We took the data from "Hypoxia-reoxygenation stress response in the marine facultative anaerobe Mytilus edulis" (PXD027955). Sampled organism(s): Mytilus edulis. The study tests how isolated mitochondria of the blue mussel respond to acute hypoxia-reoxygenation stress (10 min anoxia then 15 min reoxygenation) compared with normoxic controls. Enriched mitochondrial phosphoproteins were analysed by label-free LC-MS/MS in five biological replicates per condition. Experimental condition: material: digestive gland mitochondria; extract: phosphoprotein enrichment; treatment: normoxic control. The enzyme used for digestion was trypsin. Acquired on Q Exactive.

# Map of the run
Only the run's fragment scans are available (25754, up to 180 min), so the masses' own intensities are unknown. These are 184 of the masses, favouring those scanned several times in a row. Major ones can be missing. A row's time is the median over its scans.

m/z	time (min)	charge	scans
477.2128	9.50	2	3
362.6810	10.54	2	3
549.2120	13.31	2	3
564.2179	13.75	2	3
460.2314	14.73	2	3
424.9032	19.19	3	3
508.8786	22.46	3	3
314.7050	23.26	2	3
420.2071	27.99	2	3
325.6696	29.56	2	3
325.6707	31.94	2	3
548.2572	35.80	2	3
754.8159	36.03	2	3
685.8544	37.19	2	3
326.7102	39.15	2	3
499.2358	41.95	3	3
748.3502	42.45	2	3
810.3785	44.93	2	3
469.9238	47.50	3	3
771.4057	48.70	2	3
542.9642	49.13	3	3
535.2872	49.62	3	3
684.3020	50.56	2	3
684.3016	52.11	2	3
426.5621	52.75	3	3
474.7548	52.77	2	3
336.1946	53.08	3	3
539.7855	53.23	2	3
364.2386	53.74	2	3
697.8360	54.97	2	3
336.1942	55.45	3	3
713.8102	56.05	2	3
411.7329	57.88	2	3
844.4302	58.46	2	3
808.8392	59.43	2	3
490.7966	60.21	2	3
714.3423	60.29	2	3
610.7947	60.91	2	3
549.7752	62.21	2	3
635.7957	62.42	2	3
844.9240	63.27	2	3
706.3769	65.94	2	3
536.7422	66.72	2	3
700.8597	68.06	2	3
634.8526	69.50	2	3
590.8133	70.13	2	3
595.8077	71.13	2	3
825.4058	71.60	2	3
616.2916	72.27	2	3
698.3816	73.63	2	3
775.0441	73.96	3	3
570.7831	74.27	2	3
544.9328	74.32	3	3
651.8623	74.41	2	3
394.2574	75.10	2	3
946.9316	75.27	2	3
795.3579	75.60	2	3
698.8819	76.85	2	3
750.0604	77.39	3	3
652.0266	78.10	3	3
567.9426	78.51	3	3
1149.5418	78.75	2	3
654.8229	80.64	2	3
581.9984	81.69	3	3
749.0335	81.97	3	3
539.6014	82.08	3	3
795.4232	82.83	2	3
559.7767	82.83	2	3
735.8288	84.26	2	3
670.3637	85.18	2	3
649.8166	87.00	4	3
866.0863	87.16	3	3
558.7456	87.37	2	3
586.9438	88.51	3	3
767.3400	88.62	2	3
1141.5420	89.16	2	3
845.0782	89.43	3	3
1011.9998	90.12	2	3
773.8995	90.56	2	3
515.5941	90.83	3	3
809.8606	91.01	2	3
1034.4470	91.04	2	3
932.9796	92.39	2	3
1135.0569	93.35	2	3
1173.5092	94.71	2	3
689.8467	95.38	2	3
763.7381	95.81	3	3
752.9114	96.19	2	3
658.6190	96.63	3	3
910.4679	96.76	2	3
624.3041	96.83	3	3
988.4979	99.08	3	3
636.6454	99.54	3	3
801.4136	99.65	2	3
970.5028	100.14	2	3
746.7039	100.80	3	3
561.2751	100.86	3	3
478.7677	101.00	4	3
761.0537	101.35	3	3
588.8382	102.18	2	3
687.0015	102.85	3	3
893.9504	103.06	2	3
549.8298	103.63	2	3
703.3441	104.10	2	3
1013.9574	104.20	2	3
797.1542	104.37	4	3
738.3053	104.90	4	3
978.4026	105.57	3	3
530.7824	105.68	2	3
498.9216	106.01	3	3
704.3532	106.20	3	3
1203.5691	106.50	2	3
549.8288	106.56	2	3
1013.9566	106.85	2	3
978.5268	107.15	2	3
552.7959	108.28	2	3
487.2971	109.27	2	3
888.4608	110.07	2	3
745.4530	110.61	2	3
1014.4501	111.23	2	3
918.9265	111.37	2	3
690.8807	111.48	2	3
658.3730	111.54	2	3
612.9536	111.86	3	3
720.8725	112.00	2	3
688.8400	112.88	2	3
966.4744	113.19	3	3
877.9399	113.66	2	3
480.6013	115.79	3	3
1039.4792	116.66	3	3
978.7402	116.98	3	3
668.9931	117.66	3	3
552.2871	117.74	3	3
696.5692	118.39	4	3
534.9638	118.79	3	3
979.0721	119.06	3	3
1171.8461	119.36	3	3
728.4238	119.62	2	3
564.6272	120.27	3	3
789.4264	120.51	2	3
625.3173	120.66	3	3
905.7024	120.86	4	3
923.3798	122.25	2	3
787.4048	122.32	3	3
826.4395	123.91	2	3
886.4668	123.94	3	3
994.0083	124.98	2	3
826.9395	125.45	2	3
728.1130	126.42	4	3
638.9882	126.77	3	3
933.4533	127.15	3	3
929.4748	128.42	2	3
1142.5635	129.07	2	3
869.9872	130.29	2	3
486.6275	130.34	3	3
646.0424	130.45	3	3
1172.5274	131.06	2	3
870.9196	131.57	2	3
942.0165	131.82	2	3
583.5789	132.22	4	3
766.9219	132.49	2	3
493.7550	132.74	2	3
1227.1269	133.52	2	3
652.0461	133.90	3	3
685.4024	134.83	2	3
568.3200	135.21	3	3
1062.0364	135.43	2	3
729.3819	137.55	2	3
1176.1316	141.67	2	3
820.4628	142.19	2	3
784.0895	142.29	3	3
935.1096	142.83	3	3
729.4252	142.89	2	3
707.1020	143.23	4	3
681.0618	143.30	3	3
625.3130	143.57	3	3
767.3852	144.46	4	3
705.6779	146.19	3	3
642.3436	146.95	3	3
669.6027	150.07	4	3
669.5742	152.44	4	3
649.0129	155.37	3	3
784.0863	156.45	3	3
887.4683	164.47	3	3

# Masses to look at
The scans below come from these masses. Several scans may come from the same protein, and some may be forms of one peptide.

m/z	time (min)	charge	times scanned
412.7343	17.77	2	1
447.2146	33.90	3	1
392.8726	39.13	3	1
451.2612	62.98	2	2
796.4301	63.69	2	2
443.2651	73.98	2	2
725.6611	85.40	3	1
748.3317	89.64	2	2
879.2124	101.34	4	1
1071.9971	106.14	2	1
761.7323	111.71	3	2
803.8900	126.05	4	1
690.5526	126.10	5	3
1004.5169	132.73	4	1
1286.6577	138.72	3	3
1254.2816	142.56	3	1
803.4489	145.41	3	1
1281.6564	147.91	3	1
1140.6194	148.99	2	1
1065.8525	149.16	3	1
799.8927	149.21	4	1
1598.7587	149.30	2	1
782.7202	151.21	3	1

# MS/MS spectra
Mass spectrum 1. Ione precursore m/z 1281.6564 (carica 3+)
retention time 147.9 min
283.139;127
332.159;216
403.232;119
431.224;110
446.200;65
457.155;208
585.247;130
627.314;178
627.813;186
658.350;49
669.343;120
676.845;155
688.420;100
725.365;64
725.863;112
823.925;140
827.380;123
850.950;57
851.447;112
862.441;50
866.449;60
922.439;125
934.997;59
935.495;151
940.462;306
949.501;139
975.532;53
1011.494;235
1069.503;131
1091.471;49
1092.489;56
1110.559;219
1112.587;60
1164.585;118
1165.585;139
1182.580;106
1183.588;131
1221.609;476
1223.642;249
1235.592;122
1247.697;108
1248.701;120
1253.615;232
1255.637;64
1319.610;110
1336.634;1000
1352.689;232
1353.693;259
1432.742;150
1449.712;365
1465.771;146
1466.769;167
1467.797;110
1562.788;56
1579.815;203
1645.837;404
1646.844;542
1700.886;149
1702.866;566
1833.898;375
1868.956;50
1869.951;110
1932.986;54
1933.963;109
Interpretation: ELPDEDKIELAVINPAYVMGPVIN(deam)GSQC(cam)TSLEIVK 0.98
Marked peaks: 1336.634 [y12] | 1702.866 [y16] | 1646.844 [y15 isotope] | 1221.609 [y11] | 1645.837 [y15] | 1833.898 [y17] | 1449.712 [y13] | 940.462 [b8] | 1353.693 [b12 isotope] | 1253.615 [b11] | 1352.689 [b12] | 332.159 [internal-PAY] | 457.155 [internal-PDED] | 1579.815 [b14] | 627.813 [b11++ isotope] | 627.314 [b11++] | 1466.769 [b13 isotope] | 676.845 [b12++] | 1465.771 [b13] | 949.501 [y8] | 1165.585 [y10 isotope] | 1183.588 [b10 isotope] | 1069.503 [b9] | 585.247 [internal-PDEDK] | 283.139 [internal-NPA] | 922.439 [b8-H2O] | 827.380 [b7] | 1235.592 [b11-H2O] | 1164.585 [y10] | 725.863 [y13++ isotope] | 431.224 [internal-PAYV] | 1319.610 [y12-NH3] | 1182.580 [b10] | 688.420 [y6] | 446.200 [internal-NPAY] | 725.365 [y13++] | 1562.788 [b14-NH3] | 1932.986 [y18]

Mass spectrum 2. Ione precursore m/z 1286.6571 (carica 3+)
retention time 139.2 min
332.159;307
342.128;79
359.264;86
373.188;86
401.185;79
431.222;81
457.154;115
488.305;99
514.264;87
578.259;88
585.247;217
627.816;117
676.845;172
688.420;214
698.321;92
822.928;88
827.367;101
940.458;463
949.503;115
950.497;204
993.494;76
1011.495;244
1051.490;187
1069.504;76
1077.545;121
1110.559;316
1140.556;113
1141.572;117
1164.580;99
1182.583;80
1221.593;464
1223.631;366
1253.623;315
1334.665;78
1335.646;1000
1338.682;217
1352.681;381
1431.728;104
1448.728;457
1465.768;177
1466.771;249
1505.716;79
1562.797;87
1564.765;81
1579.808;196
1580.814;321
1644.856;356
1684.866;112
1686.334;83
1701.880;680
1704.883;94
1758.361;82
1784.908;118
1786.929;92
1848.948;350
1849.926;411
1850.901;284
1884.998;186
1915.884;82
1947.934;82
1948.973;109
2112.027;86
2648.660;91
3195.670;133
Against scan 1, the neutral mass is about 15.00 Da heavier. The peaks in common include scan 1's b12, b12++, b13, b14, y6, y8, y10 and y11.
Interpretation: ELPDEDKIELAVINPAYVM(ox)GPVINGSQC(cam)TSLEIVK 0.99
Marked peaks: 1335.646 [y12] | 1701.880 [y16] | 1221.593 [y11] | 940.458 [b8] | 1448.728 [y13] | 1352.681 [b12] | 1644.856 [y15] | 1580.814 [b14 isotope] | 1253.623 [b11] | 332.159 [internal-PAY] | 1466.771 [b13 isotope] | 585.247 [internal-PDEDK] | 1338.682 [y25++] | 688.420 [y6] | 1579.808 [b14] | 1051.490 [b9-H2O] | 1465.768 [b13] | 676.845 [b12++] | 1077.545 [y9] | 1784.908 [y17-CH4SO] | 949.503 [y8] | 457.154 [internal-PDED] | 1684.866 [y16-NH3] | 1431.728 [y13-NH3] | 827.367 [b7] | 1164.580 [y10] | 488.305 [y4] | 822.928 [y15++] | 578.259 [internal-PAYVM(ox)] | 1562.797 [b14-NH3] | 359.264 [y3] | 1182.583 [b10] | 342.128 [internal-PDE] | 401.185 [internal-VM(ox)GP] | 1334.665 [b12-H2O] | 1069.504 [b9]

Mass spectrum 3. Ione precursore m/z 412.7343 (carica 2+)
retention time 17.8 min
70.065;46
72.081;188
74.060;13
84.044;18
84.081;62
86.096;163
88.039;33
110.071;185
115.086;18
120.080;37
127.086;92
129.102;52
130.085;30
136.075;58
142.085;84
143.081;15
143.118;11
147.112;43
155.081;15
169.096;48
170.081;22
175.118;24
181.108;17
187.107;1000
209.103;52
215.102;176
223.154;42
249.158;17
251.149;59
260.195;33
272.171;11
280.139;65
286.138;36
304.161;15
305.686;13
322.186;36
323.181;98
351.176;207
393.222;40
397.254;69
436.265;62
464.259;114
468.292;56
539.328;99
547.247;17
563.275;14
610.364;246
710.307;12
Interpretation: DVAAAHIK 0.99
Marked peaks: 187.107 [a2] | 610.364 [y6] | 351.176 [internal-AAAH] | 72.081 [imm V] | 110.071 [imm H] | 215.102 [b2] | 86.096 [imm L/I] | 539.328 [y5] | 397.254 [y3] | 280.139 [internal-AAH] | 84.081 [imm K-NH3] | 251.149 [internal-HI] | 468.292 [y4] | 129.102 [y1-H2O] | 209.103 [internal-AH] | 147.112 [y1] | 223.154 [internal-HI-CO] | 393.222 [internal-AAHI] | 322.186 [internal-AHI] | 286.138 [b3] | 260.195 [y2] | 88.039 [a1] | 130.085 [y1-NH3] | 115.086 [internal-AA-CO] | 181.108 [internal-AH-CO] | 143.081 [internal-AA] | 305.686 [y6++]

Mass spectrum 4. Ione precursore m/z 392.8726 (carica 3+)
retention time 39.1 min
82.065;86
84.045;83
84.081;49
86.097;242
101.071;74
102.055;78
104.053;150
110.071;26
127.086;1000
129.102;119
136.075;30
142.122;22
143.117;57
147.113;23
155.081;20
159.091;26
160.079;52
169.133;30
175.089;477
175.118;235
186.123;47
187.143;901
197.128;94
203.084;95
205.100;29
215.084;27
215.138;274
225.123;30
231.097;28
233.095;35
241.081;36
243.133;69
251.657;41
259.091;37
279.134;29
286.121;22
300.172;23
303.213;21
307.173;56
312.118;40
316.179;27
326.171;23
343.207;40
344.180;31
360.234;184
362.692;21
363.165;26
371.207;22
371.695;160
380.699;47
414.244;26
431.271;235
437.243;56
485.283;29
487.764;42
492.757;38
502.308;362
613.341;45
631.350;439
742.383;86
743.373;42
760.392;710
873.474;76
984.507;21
Interpretation: AMTLEEAAGKR 0.99
Marked peaks: 187.143 [internal-TL-CO] | 760.392 [y7] | 175.089 [a2] | 631.350 [y6] | 502.308 [y5] | 215.138 [internal-TL] | 86.097 [imm L/I] | 175.118 [y1] | 431.271 [y4] | 360.234 [y3] | 371.695 [y7-H2O++] | 104.053 [imm M] | 203.084 [b2] | 197.128 [internal-TL-H2O] | 742.383 [y7-H2O] | 84.045 [imm E-H2O] | 102.055 [imm E] | 873.474 [y8] | 243.133 [internal-LE] | 437.243 [y8++] | 307.173 [y6-H2O++] | 84.081 [imm K-NH3] | 380.699 [y7++] | 186.123 [internal-GK] | 613.341 [y6-H2O] | 487.764 [y9++] | 743.373 [y7-NH3] | 251.657 [y5++] | 343.207 [y3-NH3] | 259.091 [internal-EE] | 241.081 [internal-EE-H2O] | 233.095 [internal-MT] | 344.180 [internal-TLE] | 225.123 [internal-LE-H2O] | 205.100 [internal-MT-CO] | 485.283 [y5-NH3] | 231.097 [internal-EE-CO] | 215.084 [internal-MT-H2O] | 316.179 [y6++] | 414.244 [y4-NH3] | 326.171 [internal-TLE-H2O] | 286.121 [b3-H2O] | 303.213 [y2]

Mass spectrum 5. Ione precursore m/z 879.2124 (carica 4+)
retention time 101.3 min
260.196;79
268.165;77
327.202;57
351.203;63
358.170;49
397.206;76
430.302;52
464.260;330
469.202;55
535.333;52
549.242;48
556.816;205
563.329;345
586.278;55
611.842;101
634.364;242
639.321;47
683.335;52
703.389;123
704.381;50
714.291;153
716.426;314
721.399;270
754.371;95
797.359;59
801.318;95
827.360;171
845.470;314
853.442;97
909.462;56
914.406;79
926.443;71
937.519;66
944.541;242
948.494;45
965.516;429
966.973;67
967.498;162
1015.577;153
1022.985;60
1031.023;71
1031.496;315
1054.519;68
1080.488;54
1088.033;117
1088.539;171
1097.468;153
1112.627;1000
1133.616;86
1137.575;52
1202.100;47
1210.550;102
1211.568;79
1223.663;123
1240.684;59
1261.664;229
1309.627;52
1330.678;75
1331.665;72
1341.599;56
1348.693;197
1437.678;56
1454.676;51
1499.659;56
Interpretation: NVIHVASPFPAQSPKDEN(deam)EIVQPAVEGTQAVLK 0.95
Marked peaks: 1112.627 [y11] | 965.516 [b9] | 563.329 [b5] | 464.260 [b4] | 1031.496 [b19++] | 716.426 [y7] | 845.470 [y8] | 721.399 [b7] | 944.541 [y9] | 634.364 [b6] | 1261.664 [b12] | 556.816 [y11++] | 1348.693 [b13] | 1088.539 [b20++ isotope] | 714.291 [internal-PKDEN(deam)E] | 1015.577 [y10] | 703.389 [b7-H2O] | 1223.663 [y12-NH3] | 1088.033 [b20++] | 611.842 [y12-H2O++] | 1133.616 [b11] | 260.196 [y2] | 268.165 [internal-PAV] | 397.206 [internal-PAVE] | 1330.678 [b13-H2O] | 1331.665 [b13-NH3] | 966.973 [b18++] | 937.519 [a9] | 1022.985 [b19-NH3++] | 1240.684 [y12] | 327.202 [b3] | 909.462 [b17++] | 1137.575 [b21++] | 430.302 [y4] | 535.333 [a5] | 358.170 [internal-GTQA] | 948.494 [b9-NH3]

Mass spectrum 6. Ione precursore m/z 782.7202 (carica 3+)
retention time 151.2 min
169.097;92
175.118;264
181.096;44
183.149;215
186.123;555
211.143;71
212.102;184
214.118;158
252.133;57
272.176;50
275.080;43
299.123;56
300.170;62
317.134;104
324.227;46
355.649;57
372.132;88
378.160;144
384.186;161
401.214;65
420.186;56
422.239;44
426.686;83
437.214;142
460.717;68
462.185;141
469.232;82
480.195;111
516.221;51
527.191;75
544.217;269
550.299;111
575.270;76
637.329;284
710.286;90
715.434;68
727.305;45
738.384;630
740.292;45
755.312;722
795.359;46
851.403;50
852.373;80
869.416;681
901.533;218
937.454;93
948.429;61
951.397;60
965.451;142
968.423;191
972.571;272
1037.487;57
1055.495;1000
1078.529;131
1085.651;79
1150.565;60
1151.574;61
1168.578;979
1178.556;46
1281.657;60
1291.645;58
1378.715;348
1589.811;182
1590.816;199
Interpretation: NVPTANC(cam)PNPILWMTSLFDR 0.99
Marked peaks: 1055.495 [y8] | 1168.578 [y9] | 869.416 [y7] | 186.123 [a2] | 1378.715 [y11] | 637.329 [y5] | 544.217 [internal-PTANC(cam)] | 175.118 [y1] | 183.149 [internal-PI-CO] | 1590.816 [y13 isotope] | 968.423 [b9] | 212.102 [internal-PN] | 1589.811 [y13] | 384.186 [internal-PTAN] | 214.118 [b2] | 437.214 [y3] | 550.299 [y4] | 372.132 [internal-NC(cam)P] | 211.143 [internal-PI] | 300.170 [internal-LW] | 1151.574 [y9-H2O isotope] | 951.397 [b9-NH3] | 1281.657 [y10] | 1150.565 [y9-H2O] | 1291.645 [b12] | 1037.487 [y8-H2O] | 420.186 [y3-NH3] | 851.403 [y7-H2O] | 272.176 [internal-LW-CO] | 324.227 [internal-PIL] | 1178.556 [b11] | 422.239 [internal-PNPI] | 275.080 [internal-NC(cam)]

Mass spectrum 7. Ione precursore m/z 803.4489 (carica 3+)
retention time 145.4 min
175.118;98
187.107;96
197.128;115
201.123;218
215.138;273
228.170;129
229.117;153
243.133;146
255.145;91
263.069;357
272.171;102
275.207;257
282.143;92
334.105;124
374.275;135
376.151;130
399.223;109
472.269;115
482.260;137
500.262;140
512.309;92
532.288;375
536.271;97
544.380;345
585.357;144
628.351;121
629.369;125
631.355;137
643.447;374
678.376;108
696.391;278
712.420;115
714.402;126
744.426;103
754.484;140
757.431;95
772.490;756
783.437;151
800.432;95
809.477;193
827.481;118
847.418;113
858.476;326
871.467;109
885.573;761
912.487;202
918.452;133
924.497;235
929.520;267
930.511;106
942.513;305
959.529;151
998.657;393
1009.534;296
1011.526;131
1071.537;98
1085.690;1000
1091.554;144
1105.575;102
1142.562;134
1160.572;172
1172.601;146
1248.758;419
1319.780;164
Interpretation: EIKETLIDM(ox)AYSLIEVGLVKK 0.99
Marked peaks: 1085.690 [y10] | 885.573 [y8] | 772.490 [y7] | 1248.758 [y11] | 998.657 [y9] | 643.447 [y6] | 263.069 [internal-DM(ox)] | 544.380 [y5] | 942.513 [b8] | 696.391 [b6-H2O] | 215.138 [a2] | 275.207 [y2] | 924.497 [b8-H2O] | 201.123 [internal-SL] | 809.477 [b7-H2O] | 1319.780 [y12] | 229.117 [internal-ID] | 243.133 [b2] | 754.484 [y7-H2O] | 482.260 [b4-H2O] | 374.275 [y3] | 1142.562 [b10-H2O] | 376.151 [internal-IDM(ox)] | 228.170 [internal-VK] | 714.402 [b6] | 334.105 [internal-DM(ox)A] | 827.481 [b7] | 399.223 [internal-IEVG] | 1071.537 [b9-H2O] | 536.271 [b9-H2O++]
Apparently also in the isolation window: FDGALNVDLTEFQTNLVPYPR, charge 3, m/z 803.74; its peaks: 175.118 [y1] | 272.171 [y2] | 532.288 [y4] | 631.355 [y5] | 858.476 [y7] | 959.529 [y8]

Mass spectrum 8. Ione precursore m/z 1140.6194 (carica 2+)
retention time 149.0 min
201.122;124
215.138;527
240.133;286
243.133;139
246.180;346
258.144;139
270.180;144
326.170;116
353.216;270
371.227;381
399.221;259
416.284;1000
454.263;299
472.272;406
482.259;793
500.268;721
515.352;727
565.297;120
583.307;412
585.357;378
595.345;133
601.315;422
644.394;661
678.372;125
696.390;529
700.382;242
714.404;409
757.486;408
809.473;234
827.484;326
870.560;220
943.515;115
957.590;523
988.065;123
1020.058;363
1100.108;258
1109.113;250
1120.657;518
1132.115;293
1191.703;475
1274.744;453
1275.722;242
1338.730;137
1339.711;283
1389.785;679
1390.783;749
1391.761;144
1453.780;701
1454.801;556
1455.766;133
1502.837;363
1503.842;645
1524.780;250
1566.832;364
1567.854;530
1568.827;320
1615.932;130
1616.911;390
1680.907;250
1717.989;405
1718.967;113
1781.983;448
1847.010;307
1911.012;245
Against scan 7, this peptide measures about 128.10 Da lighter. Shared peaks include scan 7's b2, b6 and b7. Moved by the same mass: that scan's y3 to 246.180 (y2 here), y5 to 416.284 (y4 here), y6 to 515.352 (y5 here), y7 to 644.394 (y6 here), y8 to 757.486 (y7 here).
Interpretation: EIKETLIDM(ox)AYSLIEVGLVK 0.99
Marked peaks: 416.284 [y4] | 482.259 [b4-H2O] | 515.352 [y5] | 500.268 [b4] | 644.394 [y6] | 1503.842 [y14-CH4SO isotope] | 696.390 [b6-H2O] | 215.138 [a2] | 957.590 [y9] | 1120.657 [y10] | 1191.703 [y11] | 601.315 [b5] | 583.307 [b5-H2O] | 714.404 [b6] | 757.486 [y7] | 472.272 [a4] | 371.227 [b3] | 1566.832 [y14] | 1502.837 [y14-CH4SO] | 246.180 [y2] | 827.484 [b7] | 1132.115 [p-NH3++] | 240.133 [internal-KE-H2O] | 353.216 [b3-H2O] | 399.221 [internal-IEVG] | 809.473 [b7-H2O] | 870.560 [y8] | 270.180 [internal-VGL] | 243.133 [b2] | 258.144 [internal-KE] | 1338.730 [y12] | 1615.932 [y15-CH4SO] | 201.122 [internal-SL]

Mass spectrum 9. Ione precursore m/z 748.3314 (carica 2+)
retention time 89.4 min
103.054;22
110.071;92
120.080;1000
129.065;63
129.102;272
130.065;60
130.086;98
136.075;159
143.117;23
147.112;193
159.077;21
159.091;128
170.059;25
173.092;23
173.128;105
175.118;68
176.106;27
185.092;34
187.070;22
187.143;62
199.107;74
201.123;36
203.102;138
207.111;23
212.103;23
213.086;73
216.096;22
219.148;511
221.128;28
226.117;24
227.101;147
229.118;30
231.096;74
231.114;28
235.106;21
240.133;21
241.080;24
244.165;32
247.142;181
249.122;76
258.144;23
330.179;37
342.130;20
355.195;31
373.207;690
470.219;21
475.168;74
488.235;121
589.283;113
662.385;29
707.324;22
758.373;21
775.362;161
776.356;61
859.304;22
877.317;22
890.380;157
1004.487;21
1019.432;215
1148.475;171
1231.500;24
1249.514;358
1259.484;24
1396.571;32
Interpretation: VFTEEDWTDPEK 0.99
Marked peaks: 120.080 [imm F] | 373.207 [y3] | 219.148 [a2] | 1249.514 [y10] | 129.102 [y1-H2O] | 1019.432 [y8] | 147.112 [y1] | 247.142 [b2] | 1148.475 [y9] | 775.362 [y6] | 890.380 [y7] | 227.101 [internal-PE] | 203.102 [internal-TE-CO] | 159.091 [imm W] | 488.235 [y4] | 589.283 [y5] | 130.086 [y1-NH3] | 249.122 [internal-FT] | 231.096 [internal-TE] | 475.168 [internal-TEED] | 199.107 [internal-PE-CO] | 213.086 [internal-DP] | 330.179 [b3-H2O] | 185.092 [internal-DP-CO] | 1396.571 [y11] | 355.195 [y3-H2O] | 221.128 [internal-FT-CO] | 231.114 [internal-FT-H2O] | 1231.500 [y10-H2O] | 258.144 [y2-H2O] | 470.219 [y4-H2O] | 342.130 [internal-DPE]

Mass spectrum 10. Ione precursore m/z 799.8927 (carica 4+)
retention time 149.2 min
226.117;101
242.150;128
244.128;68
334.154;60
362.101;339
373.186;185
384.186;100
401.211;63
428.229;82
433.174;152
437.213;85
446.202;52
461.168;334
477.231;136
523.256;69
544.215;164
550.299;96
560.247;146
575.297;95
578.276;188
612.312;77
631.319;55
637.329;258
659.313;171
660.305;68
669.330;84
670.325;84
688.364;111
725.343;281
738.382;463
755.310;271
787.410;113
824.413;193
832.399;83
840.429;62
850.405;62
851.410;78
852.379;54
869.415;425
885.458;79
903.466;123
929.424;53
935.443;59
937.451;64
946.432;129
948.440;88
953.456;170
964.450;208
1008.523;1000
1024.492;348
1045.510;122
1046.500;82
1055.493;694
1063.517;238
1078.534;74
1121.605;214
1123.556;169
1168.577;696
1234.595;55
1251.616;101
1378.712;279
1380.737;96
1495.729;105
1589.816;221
Interpretation: EFKPQGYNVPTANC(cam)PNPILWMTSLFDR at M+1 0.90; or EFKPQGYNVPTAN(deam)C(cam)PNPILWMTSLFDR 0.05
Marked peaks (first sequence): 1168.577 [y9] | 1055.493 [y8] | 738.382 [y6] | 869.415 [y7] | 1378.712 [y11] | 637.329 [y5] | 1063.517 [b9] | 1589.816 [y13] | 964.450 [b8] | 659.313 [internal-PQGYNV] | 544.215 [internal-PTANC(cam)] | 560.247 [internal-PQGYN] | 946.432 [b8-H2O] | 1045.510 [b9-H2O] | 226.117 [internal-PQ] | 384.186 [internal-PTAN] | 550.299 [y4] | 437.213 [y3] | 670.325 [b6-NH3] | 669.330 [b6-H2O] | 832.399 [b7-H2O] | 1046.500 [b9-NH3] | 851.410 [y7-H2O] | 612.312 [b5-H2O] | 523.256 [b9-H2O++] | 850.405 [b7] | 631.319 [b11++] | 446.202 [internal-PQGY]

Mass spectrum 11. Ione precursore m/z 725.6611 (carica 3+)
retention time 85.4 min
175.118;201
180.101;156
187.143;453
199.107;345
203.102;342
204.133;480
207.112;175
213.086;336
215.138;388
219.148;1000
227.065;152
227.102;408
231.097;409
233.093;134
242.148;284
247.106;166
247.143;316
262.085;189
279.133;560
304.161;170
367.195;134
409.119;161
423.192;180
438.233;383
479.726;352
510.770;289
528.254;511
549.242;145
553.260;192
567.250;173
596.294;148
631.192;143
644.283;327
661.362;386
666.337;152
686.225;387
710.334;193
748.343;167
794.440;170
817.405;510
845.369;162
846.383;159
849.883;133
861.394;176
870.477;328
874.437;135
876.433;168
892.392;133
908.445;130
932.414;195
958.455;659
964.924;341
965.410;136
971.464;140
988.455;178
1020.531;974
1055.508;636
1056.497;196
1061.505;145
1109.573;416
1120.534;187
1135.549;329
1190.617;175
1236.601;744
Interpretation: VFTEEDW(diox)TDPEKLDAYGK 0.85
Marked peaks: 219.148 [a2] | 1020.531 [y9] | 1236.601 [y11] | 204.133 [y2] | 438.233 [y4] | 964.924 [y16++] | 1135.549 [y10] | 247.143 [b2] | 510.770 [y9++] | 553.260 [y5] | 794.440 [y7] | 666.337 [y6] | 367.195 [y3] | 849.883 [y14++]

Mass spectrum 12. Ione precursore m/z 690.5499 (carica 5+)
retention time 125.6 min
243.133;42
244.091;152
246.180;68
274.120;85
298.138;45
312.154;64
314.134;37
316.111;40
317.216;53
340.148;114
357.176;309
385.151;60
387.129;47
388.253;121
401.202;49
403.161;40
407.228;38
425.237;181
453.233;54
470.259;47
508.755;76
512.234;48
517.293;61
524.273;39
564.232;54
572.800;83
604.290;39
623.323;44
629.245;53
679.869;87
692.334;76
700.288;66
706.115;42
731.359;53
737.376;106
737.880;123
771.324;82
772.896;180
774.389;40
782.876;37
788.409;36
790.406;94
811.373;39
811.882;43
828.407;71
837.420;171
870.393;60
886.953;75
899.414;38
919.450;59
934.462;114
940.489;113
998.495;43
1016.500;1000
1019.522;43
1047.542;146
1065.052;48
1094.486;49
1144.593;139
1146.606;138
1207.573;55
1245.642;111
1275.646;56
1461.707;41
Interpretation: LNELC(cam)PEAEHKLEIVEADLTKPESWEAAVK 0.98
Marked peaks: 1016.500 [y9] | 357.176 [b3] | 772.896 [y14++] | 837.420 [y15++] | 244.091 [internal-NE] | 1144.593 [y10] | 737.880 [y13++ isotope] | 388.253 [y4] | 340.148 [b3-NH3] | 940.489 [y25+++] | 1245.642 [y11] | 737.376 [y13++] | 790.406 [y7] | 679.869 [y12++] | 274.120 [internal-LC(cam)] | 572.800 [y10++] | 508.755 [y9++] | 692.334 [internal-PEAEHK] | 886.953 [y16++] | 828.407 [y15-H2O++] | 246.180 [y2] | 700.288 [internal-PESWEA] | 517.293 [y5] | 385.151 [internal-ELC(cam)-H2O] | 919.450 [y8] | 453.233 [b4-NH3] | 317.216 [y3] | 401.202 [internal-ADLT] | 470.259 [b4] | 387.129 [internal-C(cam)PE] | 298.138 [internal-PEA] | 623.323 [y11++] | 998.495 [y9-H2O] | 243.133 [internal-EL] | 403.161 [internal-ELC(cam)] | 316.111 [internal-EAD] | 314.134 [internal-PES]

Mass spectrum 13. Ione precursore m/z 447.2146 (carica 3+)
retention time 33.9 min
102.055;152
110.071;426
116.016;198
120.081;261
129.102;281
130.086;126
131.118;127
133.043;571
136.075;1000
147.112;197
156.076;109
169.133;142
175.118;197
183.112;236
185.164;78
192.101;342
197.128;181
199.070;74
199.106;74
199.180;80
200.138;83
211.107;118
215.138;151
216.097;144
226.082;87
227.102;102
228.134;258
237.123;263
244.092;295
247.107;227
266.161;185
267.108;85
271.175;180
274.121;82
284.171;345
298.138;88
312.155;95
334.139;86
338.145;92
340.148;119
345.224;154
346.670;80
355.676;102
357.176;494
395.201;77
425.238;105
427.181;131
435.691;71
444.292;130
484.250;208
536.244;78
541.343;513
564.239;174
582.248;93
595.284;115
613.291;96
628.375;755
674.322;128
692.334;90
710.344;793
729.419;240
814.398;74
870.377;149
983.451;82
Interpretation: LNELC(cam)PEAEHK 0.99
Marked peaks: 710.344 [y6] | 133.043 [imm C(cam)] | 357.176 [b3] | 110.071 [imm H] | 284.171 [y2] | 129.102 [y1-H2O] | 228.134 [b2] | 484.250 [y4] | 147.112 [y1] | 266.161 [y2-H2O] | 564.239 [internal-PEAEH] | 102.055 [imm E] | 870.377 [y7] | 427.181 [y7-NH3++] | 130.086 [y1-NH3] | 340.148 [b3-NH3] | 211.107 [b2-NH3] | 595.284 [y5-H2O] | 355.676 [y6++] | 613.291 [y5] | 338.145 [internal-AEH] | 692.334 [y6-H2O] | 298.138 [internal-PEA] | 200.138 [a2] | 983.451 [y8] | 346.670 [y6-H2O++] | 395.201 [y3-H2O] | 435.691 [y7++]

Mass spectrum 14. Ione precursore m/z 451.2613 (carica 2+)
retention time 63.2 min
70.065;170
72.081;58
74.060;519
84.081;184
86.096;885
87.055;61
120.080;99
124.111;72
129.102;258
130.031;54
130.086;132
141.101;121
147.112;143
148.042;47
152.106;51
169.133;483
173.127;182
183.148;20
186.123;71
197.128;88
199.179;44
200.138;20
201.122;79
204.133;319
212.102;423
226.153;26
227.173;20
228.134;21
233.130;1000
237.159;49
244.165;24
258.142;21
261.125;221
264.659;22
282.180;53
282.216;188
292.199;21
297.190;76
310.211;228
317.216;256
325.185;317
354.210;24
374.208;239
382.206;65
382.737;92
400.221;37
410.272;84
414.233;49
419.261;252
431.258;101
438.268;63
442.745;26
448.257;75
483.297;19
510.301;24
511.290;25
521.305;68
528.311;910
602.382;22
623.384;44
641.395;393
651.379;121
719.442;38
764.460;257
Interpretation: M(ox)ILPNIGK 0.99
Marked peaks: 233.130 [a2] | 528.311 [y5] | 86.096 [imm L/I] | 212.102 [internal-PN] | 641.395 [y6] | 204.133 [y2] | 325.185 [internal-LPN] | 129.102 [y1-H2O] | 317.216 [y3] | 419.261 [p-CH4SO++] | 374.208 [b3] | 310.211 [b3-CH4SO] | 261.125 [b2] | 84.081 [imm K-NH3] | 70.065 [imm P] | 147.112 [y1] | 130.086 [y1-NH3] | 431.258 [y4] | 197.128 [b2-CH4SO] | 186.123 [y2-H2O] | 521.305 [b5-CH4SO] | 382.206 [internal-PNIG] | 438.268 [internal-ILPN] | 87.055 [imm N] | 414.233 [y4-NH3] | 199.179 [internal-IL-CO] | 442.745 [p-NH3++] | 264.659 [y5++] | 228.134 [internal-NI] | 227.173 [internal-IL] | 200.138 [internal-NI-CO]

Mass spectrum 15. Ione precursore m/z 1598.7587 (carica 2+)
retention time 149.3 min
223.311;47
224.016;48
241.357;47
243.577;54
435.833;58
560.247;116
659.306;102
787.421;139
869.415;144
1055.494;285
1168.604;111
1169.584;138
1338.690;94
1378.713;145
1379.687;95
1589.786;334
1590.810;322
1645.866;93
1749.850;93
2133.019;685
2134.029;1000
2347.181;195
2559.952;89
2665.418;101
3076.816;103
Interpretation: EFKPQGYN(deam)VPTANC(cam)PNPILWMTSLFDR 0.45; or EFKPQGYNVPTAN(deam)C(cam)PNPILWMTSLFDR 0.15; or EFKPQGYNVPTANC(cam)PNPILWMTSLFDR at M+1 0.15; or EFKPQ(deam)GYNVPTANC(cam)PNPILWMTSLFDR 0.15
Marked peaks (first sequence): 2134.029 [y18 isotope] | 2133.019 [y18] | 1055.494 [y8] | 1378.713 [y11] | 869.415 [y7] | 1749.850 [y14]

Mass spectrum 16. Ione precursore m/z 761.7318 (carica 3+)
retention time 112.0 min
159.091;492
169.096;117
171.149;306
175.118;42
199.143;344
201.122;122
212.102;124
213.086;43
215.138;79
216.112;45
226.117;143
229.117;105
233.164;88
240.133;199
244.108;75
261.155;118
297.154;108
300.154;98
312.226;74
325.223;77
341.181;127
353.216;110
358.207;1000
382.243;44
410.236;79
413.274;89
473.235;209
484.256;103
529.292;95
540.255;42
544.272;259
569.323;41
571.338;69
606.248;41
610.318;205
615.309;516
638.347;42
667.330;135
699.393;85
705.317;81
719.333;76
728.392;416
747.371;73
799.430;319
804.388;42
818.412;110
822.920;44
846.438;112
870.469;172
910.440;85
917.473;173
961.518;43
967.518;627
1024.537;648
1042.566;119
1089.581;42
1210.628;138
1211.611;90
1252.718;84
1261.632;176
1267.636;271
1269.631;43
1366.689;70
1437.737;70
Interpretation: VVITSSC(cam)VAVGWGPAALAADPNK 0.99
Marked peaks: 358.207 [y3] | 1024.537 [y11] | 967.518 [y10] | 615.309 [y6] | 159.091 [imm W] | 728.392 [y7] | 199.143 [b2] | 799.430 [y8] | 171.149 [a2] | 1267.636 [y13] | 544.272 [y5] | 473.235 [y4] | 240.133 [internal-PAA] | 917.473 [b9] | 870.469 [y9] | 226.117 [internal-GPA] | 1210.628 [y12] | 341.181 [y3-NH3] | 212.102 [internal-PN] | 261.155 [y2] | 169.096 [internal-PA] | 846.438 [b8] | 353.216 [internal-PAAL] | 297.154 [internal-GPAA] | 484.256 [y10++] | 413.274 [b4] | 215.138 [internal-IT] | 244.108 [internal-GW] | 312.226 [b3] | 747.371 [b7] | 1437.737 [y15] | 1366.689 [y14] | 216.112 [internal-GW-CO] | 213.086 [internal-DP] | 569.323 [b6-H2O]

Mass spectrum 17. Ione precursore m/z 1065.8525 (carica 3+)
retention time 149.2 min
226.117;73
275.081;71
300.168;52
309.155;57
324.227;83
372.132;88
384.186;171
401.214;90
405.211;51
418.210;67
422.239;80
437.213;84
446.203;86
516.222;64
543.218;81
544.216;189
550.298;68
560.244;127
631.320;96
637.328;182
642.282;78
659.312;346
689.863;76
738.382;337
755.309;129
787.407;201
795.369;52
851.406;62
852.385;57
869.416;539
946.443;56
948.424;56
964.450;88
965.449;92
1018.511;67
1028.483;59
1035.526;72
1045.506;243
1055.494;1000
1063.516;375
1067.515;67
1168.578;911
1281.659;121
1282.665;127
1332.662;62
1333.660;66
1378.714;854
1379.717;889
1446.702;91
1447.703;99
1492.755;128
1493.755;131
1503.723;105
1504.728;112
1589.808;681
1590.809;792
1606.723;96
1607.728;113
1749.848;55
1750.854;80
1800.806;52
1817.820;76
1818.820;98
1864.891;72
Relative to scan 6, the neutral mass is about 849.40 Da heavier. The peaks in common include scan 6's y4, y5, y7, y8, y9, y10, y11 and y13. Shifted by that mass: that scan's b2 to 1063.516 (b9 here), b9 to 1817.820 (b16 here).
Interpretation: EFKPQGYNVPTANC(cam)PNPILWMTSLFDR 0.99
Marked peaks: 1055.494 [y8] | 1168.578 [y9] | 1379.717 [y11 isotope] | 1378.714 [y11] | 1590.809 [y13 isotope] | 1589.808 [y13] | 869.416 [y7] | 1063.516 [b9] | 659.312 [internal-PQGYNV] | 738.382 [y6] | 1045.506 [b9-H2O] | 544.216 [internal-PTANC(cam)] | 637.328 [y5] | 384.186 [internal-PTAN] | 1493.755 [y12 isotope] | 1492.755 [y12] | 1282.665 [y10 isotope] | 560.244 [internal-PQGYN] | 1281.659 [y10] | 1607.728 [b14 isotope] | 1447.703 [b13 isotope] | 1818.820 [b16 isotope] | 1606.723 [b14] | 965.449 [b8 isotope] | 1446.702 [b13] | 964.450 [b8] | 372.132 [internal-NC(cam)P] | 446.203 [internal-PQGY] | 437.213 [y3] | 324.227 [internal-PIL] | 422.239 [internal-PNPI] | 1750.854 [y14 isotope] | 689.863 [y11++] | 1817.820 [b16] | 226.117 [internal-PQ] | 1035.526 [a9] | 275.081 [internal-NC(cam)] | 550.298 [y4] | 1333.660 [b12 isotope] | 1332.662 [b12] | 851.406 [y7-H2O] | 309.155 [internal-PNP] | 946.443 [b8-H2O] | 1749.848 [y14] | 1800.806 [b16-NH3] | 300.168 [internal-LW] | 405.211 [b3]

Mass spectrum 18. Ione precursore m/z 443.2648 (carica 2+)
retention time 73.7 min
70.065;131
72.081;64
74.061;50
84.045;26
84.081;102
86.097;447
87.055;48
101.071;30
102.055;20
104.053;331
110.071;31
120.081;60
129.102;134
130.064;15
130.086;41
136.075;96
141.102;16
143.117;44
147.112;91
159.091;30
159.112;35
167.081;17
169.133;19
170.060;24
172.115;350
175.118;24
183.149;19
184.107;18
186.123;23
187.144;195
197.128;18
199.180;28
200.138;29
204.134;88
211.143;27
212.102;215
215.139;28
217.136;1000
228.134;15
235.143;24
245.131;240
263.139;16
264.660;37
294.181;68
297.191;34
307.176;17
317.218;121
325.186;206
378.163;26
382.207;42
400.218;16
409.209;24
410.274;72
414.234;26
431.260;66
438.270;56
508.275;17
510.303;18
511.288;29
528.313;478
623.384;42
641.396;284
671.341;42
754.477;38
Against scan 14, the neutral mass is about 15.99 Da lighter. Recurring here: scan 14's y1, y2, y3, y4, y5, y5++ and y6. Shifted by that mass: that scan's b2 to 245.131.
Interpretation: MILPNIGK 0.99
Marked peaks: 217.136 [a2] | 528.313 [y5] | 86.097 [imm L/I] | 104.053 [imm M] | 641.396 [y6] | 245.131 [b2] | 212.102 [internal-PN] | 325.186 [internal-LPN] | 129.102 [y1-H2O] | 70.065 [imm P] | 317.218 [y3] | 84.081 [imm K-NH3] | 147.112 [y1] | 204.134 [y2] | 431.260 [y4] | 438.270 [internal-ILPN] | 87.055 [imm N] | 382.207 [internal-PNIG] | 130.086 [y1-NH3] | 754.477 [y7] | 264.660 [y5++] | 511.288 [y5-NH3] | 200.138 [internal-NI-CO] | 211.143 [internal-LP] | 414.234 [y4-NH3] | 186.123 [y2-H2O] | 183.149 [internal-LP-CO] | 184.107 [internal-PN-CO] | 228.134 [internal-NI]

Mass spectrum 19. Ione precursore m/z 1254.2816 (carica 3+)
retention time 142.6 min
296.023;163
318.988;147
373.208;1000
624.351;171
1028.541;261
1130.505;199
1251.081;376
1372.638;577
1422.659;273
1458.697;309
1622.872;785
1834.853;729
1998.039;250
Interpretation: VVITSSC(cam)VAVGWGPAALAADPNKVFTEEDWTDPEK at M+1 0.60
Marked peaks: 373.208 [y3] | 1834.853 [y15] | 1372.638 [y25++] | 1251.081 [y23++]

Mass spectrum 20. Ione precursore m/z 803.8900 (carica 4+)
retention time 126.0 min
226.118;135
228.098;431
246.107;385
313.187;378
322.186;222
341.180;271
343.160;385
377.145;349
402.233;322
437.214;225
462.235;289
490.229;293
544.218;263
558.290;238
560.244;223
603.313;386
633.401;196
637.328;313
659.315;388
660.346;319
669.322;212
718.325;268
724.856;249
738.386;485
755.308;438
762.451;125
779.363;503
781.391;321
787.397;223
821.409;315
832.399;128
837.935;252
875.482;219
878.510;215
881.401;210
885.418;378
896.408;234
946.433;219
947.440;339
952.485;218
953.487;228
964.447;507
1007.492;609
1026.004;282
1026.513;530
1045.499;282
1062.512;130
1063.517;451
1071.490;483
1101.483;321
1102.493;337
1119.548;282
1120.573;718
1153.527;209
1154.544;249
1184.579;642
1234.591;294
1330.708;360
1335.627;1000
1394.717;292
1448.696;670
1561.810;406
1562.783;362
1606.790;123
Interpretation: EFKPQGYNVPTANC(cam)PNPILWM(ox)TSLFDR at M+1 0.75; or EFKPQGYNVPTANC(cam)PN(deam)PILWM(ox)TSLFDR 0.10
Marked peaks (first sequence): 1120.573 [y9-CH4SO] | 1184.579 [y9] | 1007.492 [y8-CH4SO] | 964.447 [b8] | 738.386 [y6] | 1071.490 [y8] | 1063.517 [b9] | 659.315 [internal-PQGYNV] | 885.418 [y7] | 1330.708 [y11-CH4SO] | 947.440 [b8-NH3] | 821.409 [y7-CH4SO] | 637.328 [y5] | 1394.717 [y11] | 1045.499 [b9-H2O] | 544.218 [internal-PTANC(cam)] | 437.214 [y3] | 560.244 [internal-PQGYN] | 946.433 [b8-H2O] | 1062.512 [b19-NH3++] | 832.399 [b7-H2O]

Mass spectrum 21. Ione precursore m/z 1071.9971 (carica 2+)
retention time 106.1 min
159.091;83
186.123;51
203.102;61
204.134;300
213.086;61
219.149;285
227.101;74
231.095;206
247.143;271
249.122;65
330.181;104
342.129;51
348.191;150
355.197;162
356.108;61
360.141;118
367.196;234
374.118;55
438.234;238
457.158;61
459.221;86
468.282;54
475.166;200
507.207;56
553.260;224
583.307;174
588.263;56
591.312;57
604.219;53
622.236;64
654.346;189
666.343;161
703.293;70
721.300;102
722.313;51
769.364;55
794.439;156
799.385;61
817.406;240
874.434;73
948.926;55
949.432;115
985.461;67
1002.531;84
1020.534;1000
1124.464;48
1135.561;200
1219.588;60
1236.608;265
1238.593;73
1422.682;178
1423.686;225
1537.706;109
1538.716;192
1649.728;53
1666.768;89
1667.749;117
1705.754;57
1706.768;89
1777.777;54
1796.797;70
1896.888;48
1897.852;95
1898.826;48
Relative to scan 11, this peptide measures about 31.98 Da lighter. The peaks in common include that scan's y3, y4, y5, y6, y7, y9, y10 and y11. Shifted by that mass, divided by the ion's charge: that scan's y16++ to 948.926.
Interpretation: VFTEEDWTDPEKLDAYGK 0.99
Marked peaks: 1020.534 [y9] | 204.134 [y2] | 219.149 [a2] | 247.143 [b2] | 1236.608 [y11] | 438.234 [y4] | 367.196 [y3] | 1423.686 [y12 isotope] | 553.260 [y5] | 231.095 [internal-TE] | 475.166 [internal-TEED] | 1135.561 [y10] | 1538.716 [y13 isotope] | 654.346 [internal-PEKLDA] | 1422.682 [y12] | 583.307 [internal-PEKLD] | 355.197 [internal-PEK] | 666.343 [y6] | 794.439 [y7] | 348.191 [b3] | 360.141 [internal-TEE] | 949.432 [y16++ isotope] | 1537.706 [y13] | 330.181 [b3-H2O] | 721.300 [b6] | 1706.768 [b14 isotope] | 1666.768 [y14] | 459.221 [b4-H2O] | 1002.531 [y9-H2O] | 159.091 [imm W] | 227.101 [internal-PE] | 703.293 [b6-H2O] | 249.122 [internal-FT] | 203.102 [internal-TE-CO] | 213.086 [internal-DP] | 356.108 [internal-EED-H2O] | 1219.588 [y11-NH3] | 1705.754 [b14] | 588.263 [b5-H2O] | 507.207 [internal-FTEE] | 769.364 [y13++] | 948.926 [y16++] | 374.118 [internal-EED] | 468.282 [internal-PEKL] | 1777.777 [y15-H2O] | 1649.728 [y14-NH3] | 186.123 [y2-H2O] | 342.129 [internal-DPE]

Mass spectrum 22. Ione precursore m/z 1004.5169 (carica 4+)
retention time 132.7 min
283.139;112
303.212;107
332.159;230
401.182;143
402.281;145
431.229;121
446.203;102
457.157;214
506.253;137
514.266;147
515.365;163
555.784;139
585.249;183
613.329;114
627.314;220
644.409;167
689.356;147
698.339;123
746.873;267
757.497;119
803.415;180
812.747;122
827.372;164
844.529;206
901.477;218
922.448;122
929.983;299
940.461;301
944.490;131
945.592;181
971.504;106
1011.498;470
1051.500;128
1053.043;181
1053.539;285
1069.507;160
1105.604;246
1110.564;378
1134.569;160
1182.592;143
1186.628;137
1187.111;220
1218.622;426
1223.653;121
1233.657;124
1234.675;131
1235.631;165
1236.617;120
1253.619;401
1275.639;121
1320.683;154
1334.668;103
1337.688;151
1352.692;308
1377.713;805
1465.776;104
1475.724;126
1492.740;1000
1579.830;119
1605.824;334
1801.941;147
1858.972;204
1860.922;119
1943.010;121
Compared with scan 2, the neutral mass is about 157.09 Da heavier. The peaks in common include scan 2's b7, b8, b9, b10, b11, b12, b13 and b14. Shifted by that mass, divided by the ion's charge: scan 2's y12 to 1492.740 (y13 here), y13 to 1605.824 (y14 here), y15 to 1801.941 (y16 here), y15++ to 901.477 (y16++ here), y16 to 1858.972 (y17 here).
Interpretation: ELPDEDKIELAVINPAYVM(ox)GPVIN(deam)GSQC(cam)TSLEIVKR 0.99
Marked peaks: 1492.740 [y13] | 1377.713 [y12] | 1218.622 [y22++] | 1253.619 [b11] | 1605.824 [y14] | 1352.692 [b12] | 940.461 [b8] | 929.983 [y17++] | 1053.539 [y19++ isotope] | 746.873 [y13++] | 1105.604 [y9] | 332.159 [internal-PAY] | 627.314 [b11++] | 901.477 [y16++] | 457.157 [internal-PDED] | 844.529 [y7] | 1858.972 [y17] | 585.249 [internal-PDEDK] | 1053.043 [y19++] | 803.415 [y14++] | 644.409 [y5] | 1235.631 [b11-H2O] | 827.372 [b7] | 515.365 [y4] | 1134.569 [y20++] | 1069.507 [b9] | 1320.683 [y11] | 1801.941 [y16] | 689.356 [y12++] | 402.281 [y3] | 401.182 [internal-VM(ox)GP] | 1182.592 [b10] | 1051.500 [b9-H2O] | 1475.724 [y13-NH3] | 1233.657 [y10] | 698.339 [internal-PDEDKI] | 812.747 [y22+++] | 922.448 [b8-H2O] | 1275.639 [y23++] | 431.229 [internal-PAYV] | 1579.830 [b14] | 757.497 [y6] | 283.139 [internal-NPA] | 303.212 [y2] | 1465.776 [b13] | 1334.668 [b12-H2O] | 446.203 [internal-NPAY]

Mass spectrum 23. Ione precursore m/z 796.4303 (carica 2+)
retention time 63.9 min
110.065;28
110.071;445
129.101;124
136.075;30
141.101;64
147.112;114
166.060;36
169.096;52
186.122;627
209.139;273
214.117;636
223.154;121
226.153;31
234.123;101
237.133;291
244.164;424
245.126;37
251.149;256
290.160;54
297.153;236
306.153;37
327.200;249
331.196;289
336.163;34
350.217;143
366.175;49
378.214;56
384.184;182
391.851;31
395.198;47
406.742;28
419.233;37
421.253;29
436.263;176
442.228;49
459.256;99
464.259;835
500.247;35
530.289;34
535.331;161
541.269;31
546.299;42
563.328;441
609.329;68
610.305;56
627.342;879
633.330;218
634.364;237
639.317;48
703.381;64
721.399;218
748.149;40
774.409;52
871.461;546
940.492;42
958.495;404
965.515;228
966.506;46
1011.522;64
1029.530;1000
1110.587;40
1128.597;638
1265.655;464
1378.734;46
Against scan 5, this peptide measures about 1921.97 Da lighter. The peaks in common include that scan's b3, b4, b5, b6, b7 and b9.
Interpretation: NVIHVASPFPAQSPK 0.99
Marked peaks: 1029.530 [y10] | 627.342 [y6] | 464.259 [b4] | 1128.597 [y11] | 214.117 [b2] | 186.122 [a2] | 871.461 [y8] | 1265.655 [y12] | 110.071 [imm H] | 563.328 [b5] | 244.164 [y2] | 958.495 [y9] | 237.133 [internal-HV] | 331.196 [y3] | 209.139 [internal-HV-CO] | 251.149 [internal-IH] | 327.200 [b3] | 634.364 [b6] | 297.153 [internal-PAQ] | 965.515 [b9] | 721.399 [b7] | 633.330 [y12++] | 384.184 [internal-PAQS] | 436.263 [a4] | 535.331 [a5] | 350.217 [internal-VIH] | 129.101 [y1-H2O] | 223.154 [internal-IH-CO] | 147.112 [y1] | 459.256 [y4] | 609.329 [y6-H2O] | 703.381 [b7-H2O] | 1011.522 [y10-H2O] | 141.101 [internal-PA-CO] | 774.409 [y7] | 169.096 [internal-PA] | 442.228 [y4-NH3] | 395.198 [internal-HVAS] | 1378.734 [y13] | 546.299 [b5-NH3] | 1110.587 [y11-H2O] | 245.126 [internal-PF] | 530.289 [y5] | 226.153 [y2-H2O] | 421.253 [internal-IHVA]

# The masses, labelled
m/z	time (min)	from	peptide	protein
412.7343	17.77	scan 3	DVAAAHIK	NAD-dependent epimerase/dehydratase domain-containing protein (A0A8S3SEA7)
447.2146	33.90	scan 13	LNELC(cam)PEAEHK	NAD-dependent epimerase/dehydratase domain-containing protein (A0A8S3SEA7)
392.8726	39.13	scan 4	AMTLEEAAGKR	NAD-dependent epimerase/dehydratase domain-containing protein (A0A8S3SEA7)
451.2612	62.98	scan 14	M(ox)ILPNIGK	NAD-dependent epimerase/dehydratase domain-containing protein (A0A8S3SEA7)
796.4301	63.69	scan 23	NVIHVASPFPAQSPK	NAD-dependent epimerase/dehydratase domain-containing protein (A0A8S3SEA7)
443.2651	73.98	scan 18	MILPNIGK	NAD-dependent epimerase/dehydratase domain-containing protein (A0A8S3SEA7)
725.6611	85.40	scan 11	VFTEEDW(diox)TDPEKLDAYGK	NAD-dependent epimerase/dehydratase domain-containing protein (A0A8S3SEA7)
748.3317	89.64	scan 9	VFTEEDWTDPEK	NAD-dependent epimerase/dehydratase domain-containing protein (A0A8S3SEA7)
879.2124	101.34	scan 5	NVIHVASPFPAQSPKDEN(deam)EIVQPAVEGTQAVLK	NAD-dependent epimerase/dehydratase domain-containing protein (A0A8S3SEA7)
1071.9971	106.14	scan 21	VFTEEDWTDPEKLDAYGK	NAD-dependent epimerase/dehydratase domain-containing protein (A0A8S3SEA7)
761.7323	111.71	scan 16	VVITSSC(cam)VAVGWGPAALAADPNK	NAD-dependent epimerase/dehydratase domain-containing protein (A0A8S3SEA7)
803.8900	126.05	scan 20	EFKPQGYNVPTANC(cam)PNPILWM(ox)TSLFDR at M+1 (uncertain)	NAD-dependent epimerase/dehydratase domain-containing protein (A0A8S3SEA7)
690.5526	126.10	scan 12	LNELC(cam)PEAEHKLEIVEADLTKPESWEAAVK	NAD-dependent epimerase/dehydratase domain-containing protein (A0A8S3SEA7)
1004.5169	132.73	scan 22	ELPDEDKIELAVINPAYVM(ox)GPVIN(deam)GSQC(cam)TSLEIVKR	NAD-dependent epimerase/dehydratase domain-containing protein (A0A8S3SEA7)
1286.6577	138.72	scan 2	ELPDEDKIELAVINPAYVM(ox)GPVINGSQC(cam)TSLEIVK	NAD-dependent epimerase/dehydratase domain-containing protein (A0A8S3SEA7)
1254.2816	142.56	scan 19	VVITSSC(cam)VAVGWGPAALAADPNKVFTEEDWTDPEK at M+1 (uncertain)	NAD-dependent epimerase/dehydratase domain-containing protein (A0A8S3SEA7), if the peptide is right
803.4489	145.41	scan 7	EIKETLIDM(ox)AYSLIEVGLVKK	NAD-dependent epimerase/dehydratase domain-containing protein (A0A8S3SEA7)
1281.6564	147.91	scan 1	ELPDEDKIELAVINPAYVMGPVIN(deam)GSQC(cam)TSLEIVK	NAD-dependent epimerase/dehydratase domain-containing protein (A0A8S3SEA7)
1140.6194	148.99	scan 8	EIKETLIDM(ox)AYSLIEVGLVK	NAD-dependent epimerase/dehydratase domain-containing protein (A0A8S3SEA7)
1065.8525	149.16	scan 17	EFKPQGYNVPTANC(cam)PNPILWMTSLFDR	NAD-dependent epimerase/dehydratase domain-containing protein (A0A8S3SEA7)
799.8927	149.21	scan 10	EFKPQGYNVPTANC(cam)PNPILWMTSLFDR at M+1	NAD-dependent epimerase/dehydratase domain-containing protein (A0A8S3SEA7)
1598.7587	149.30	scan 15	EFKPQGYN(deam)VPTANC(cam)PNPILWMTSLFDR (uncertain)	NAD-dependent epimerase/dehydratase domain-containing protein (A0A8S3SEA7)
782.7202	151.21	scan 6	NVPTANC(cam)PNPILWMTSLFDR	NAD-dependent epimerase/dehydratase domain-containing protein (A0A8S3SEA7)

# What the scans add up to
- Scans 1, 2, 3, 4, 5, 6, 7, 8, 9, 10, 11, 12, 13, 14, 15, 16, 17, 18, 20, 21, 22 and 23: 16 peptides of NAD-dependent epimerase/dehydratase domain-containing protein (MEDL_32712, A0A8S3SEA7). These scans cover residues 50-79, 83-115, 126-166, 181-216, 237-255, 275-301, 305-312 and 331-351 of its 450 residues. Scan 19 may belong here too.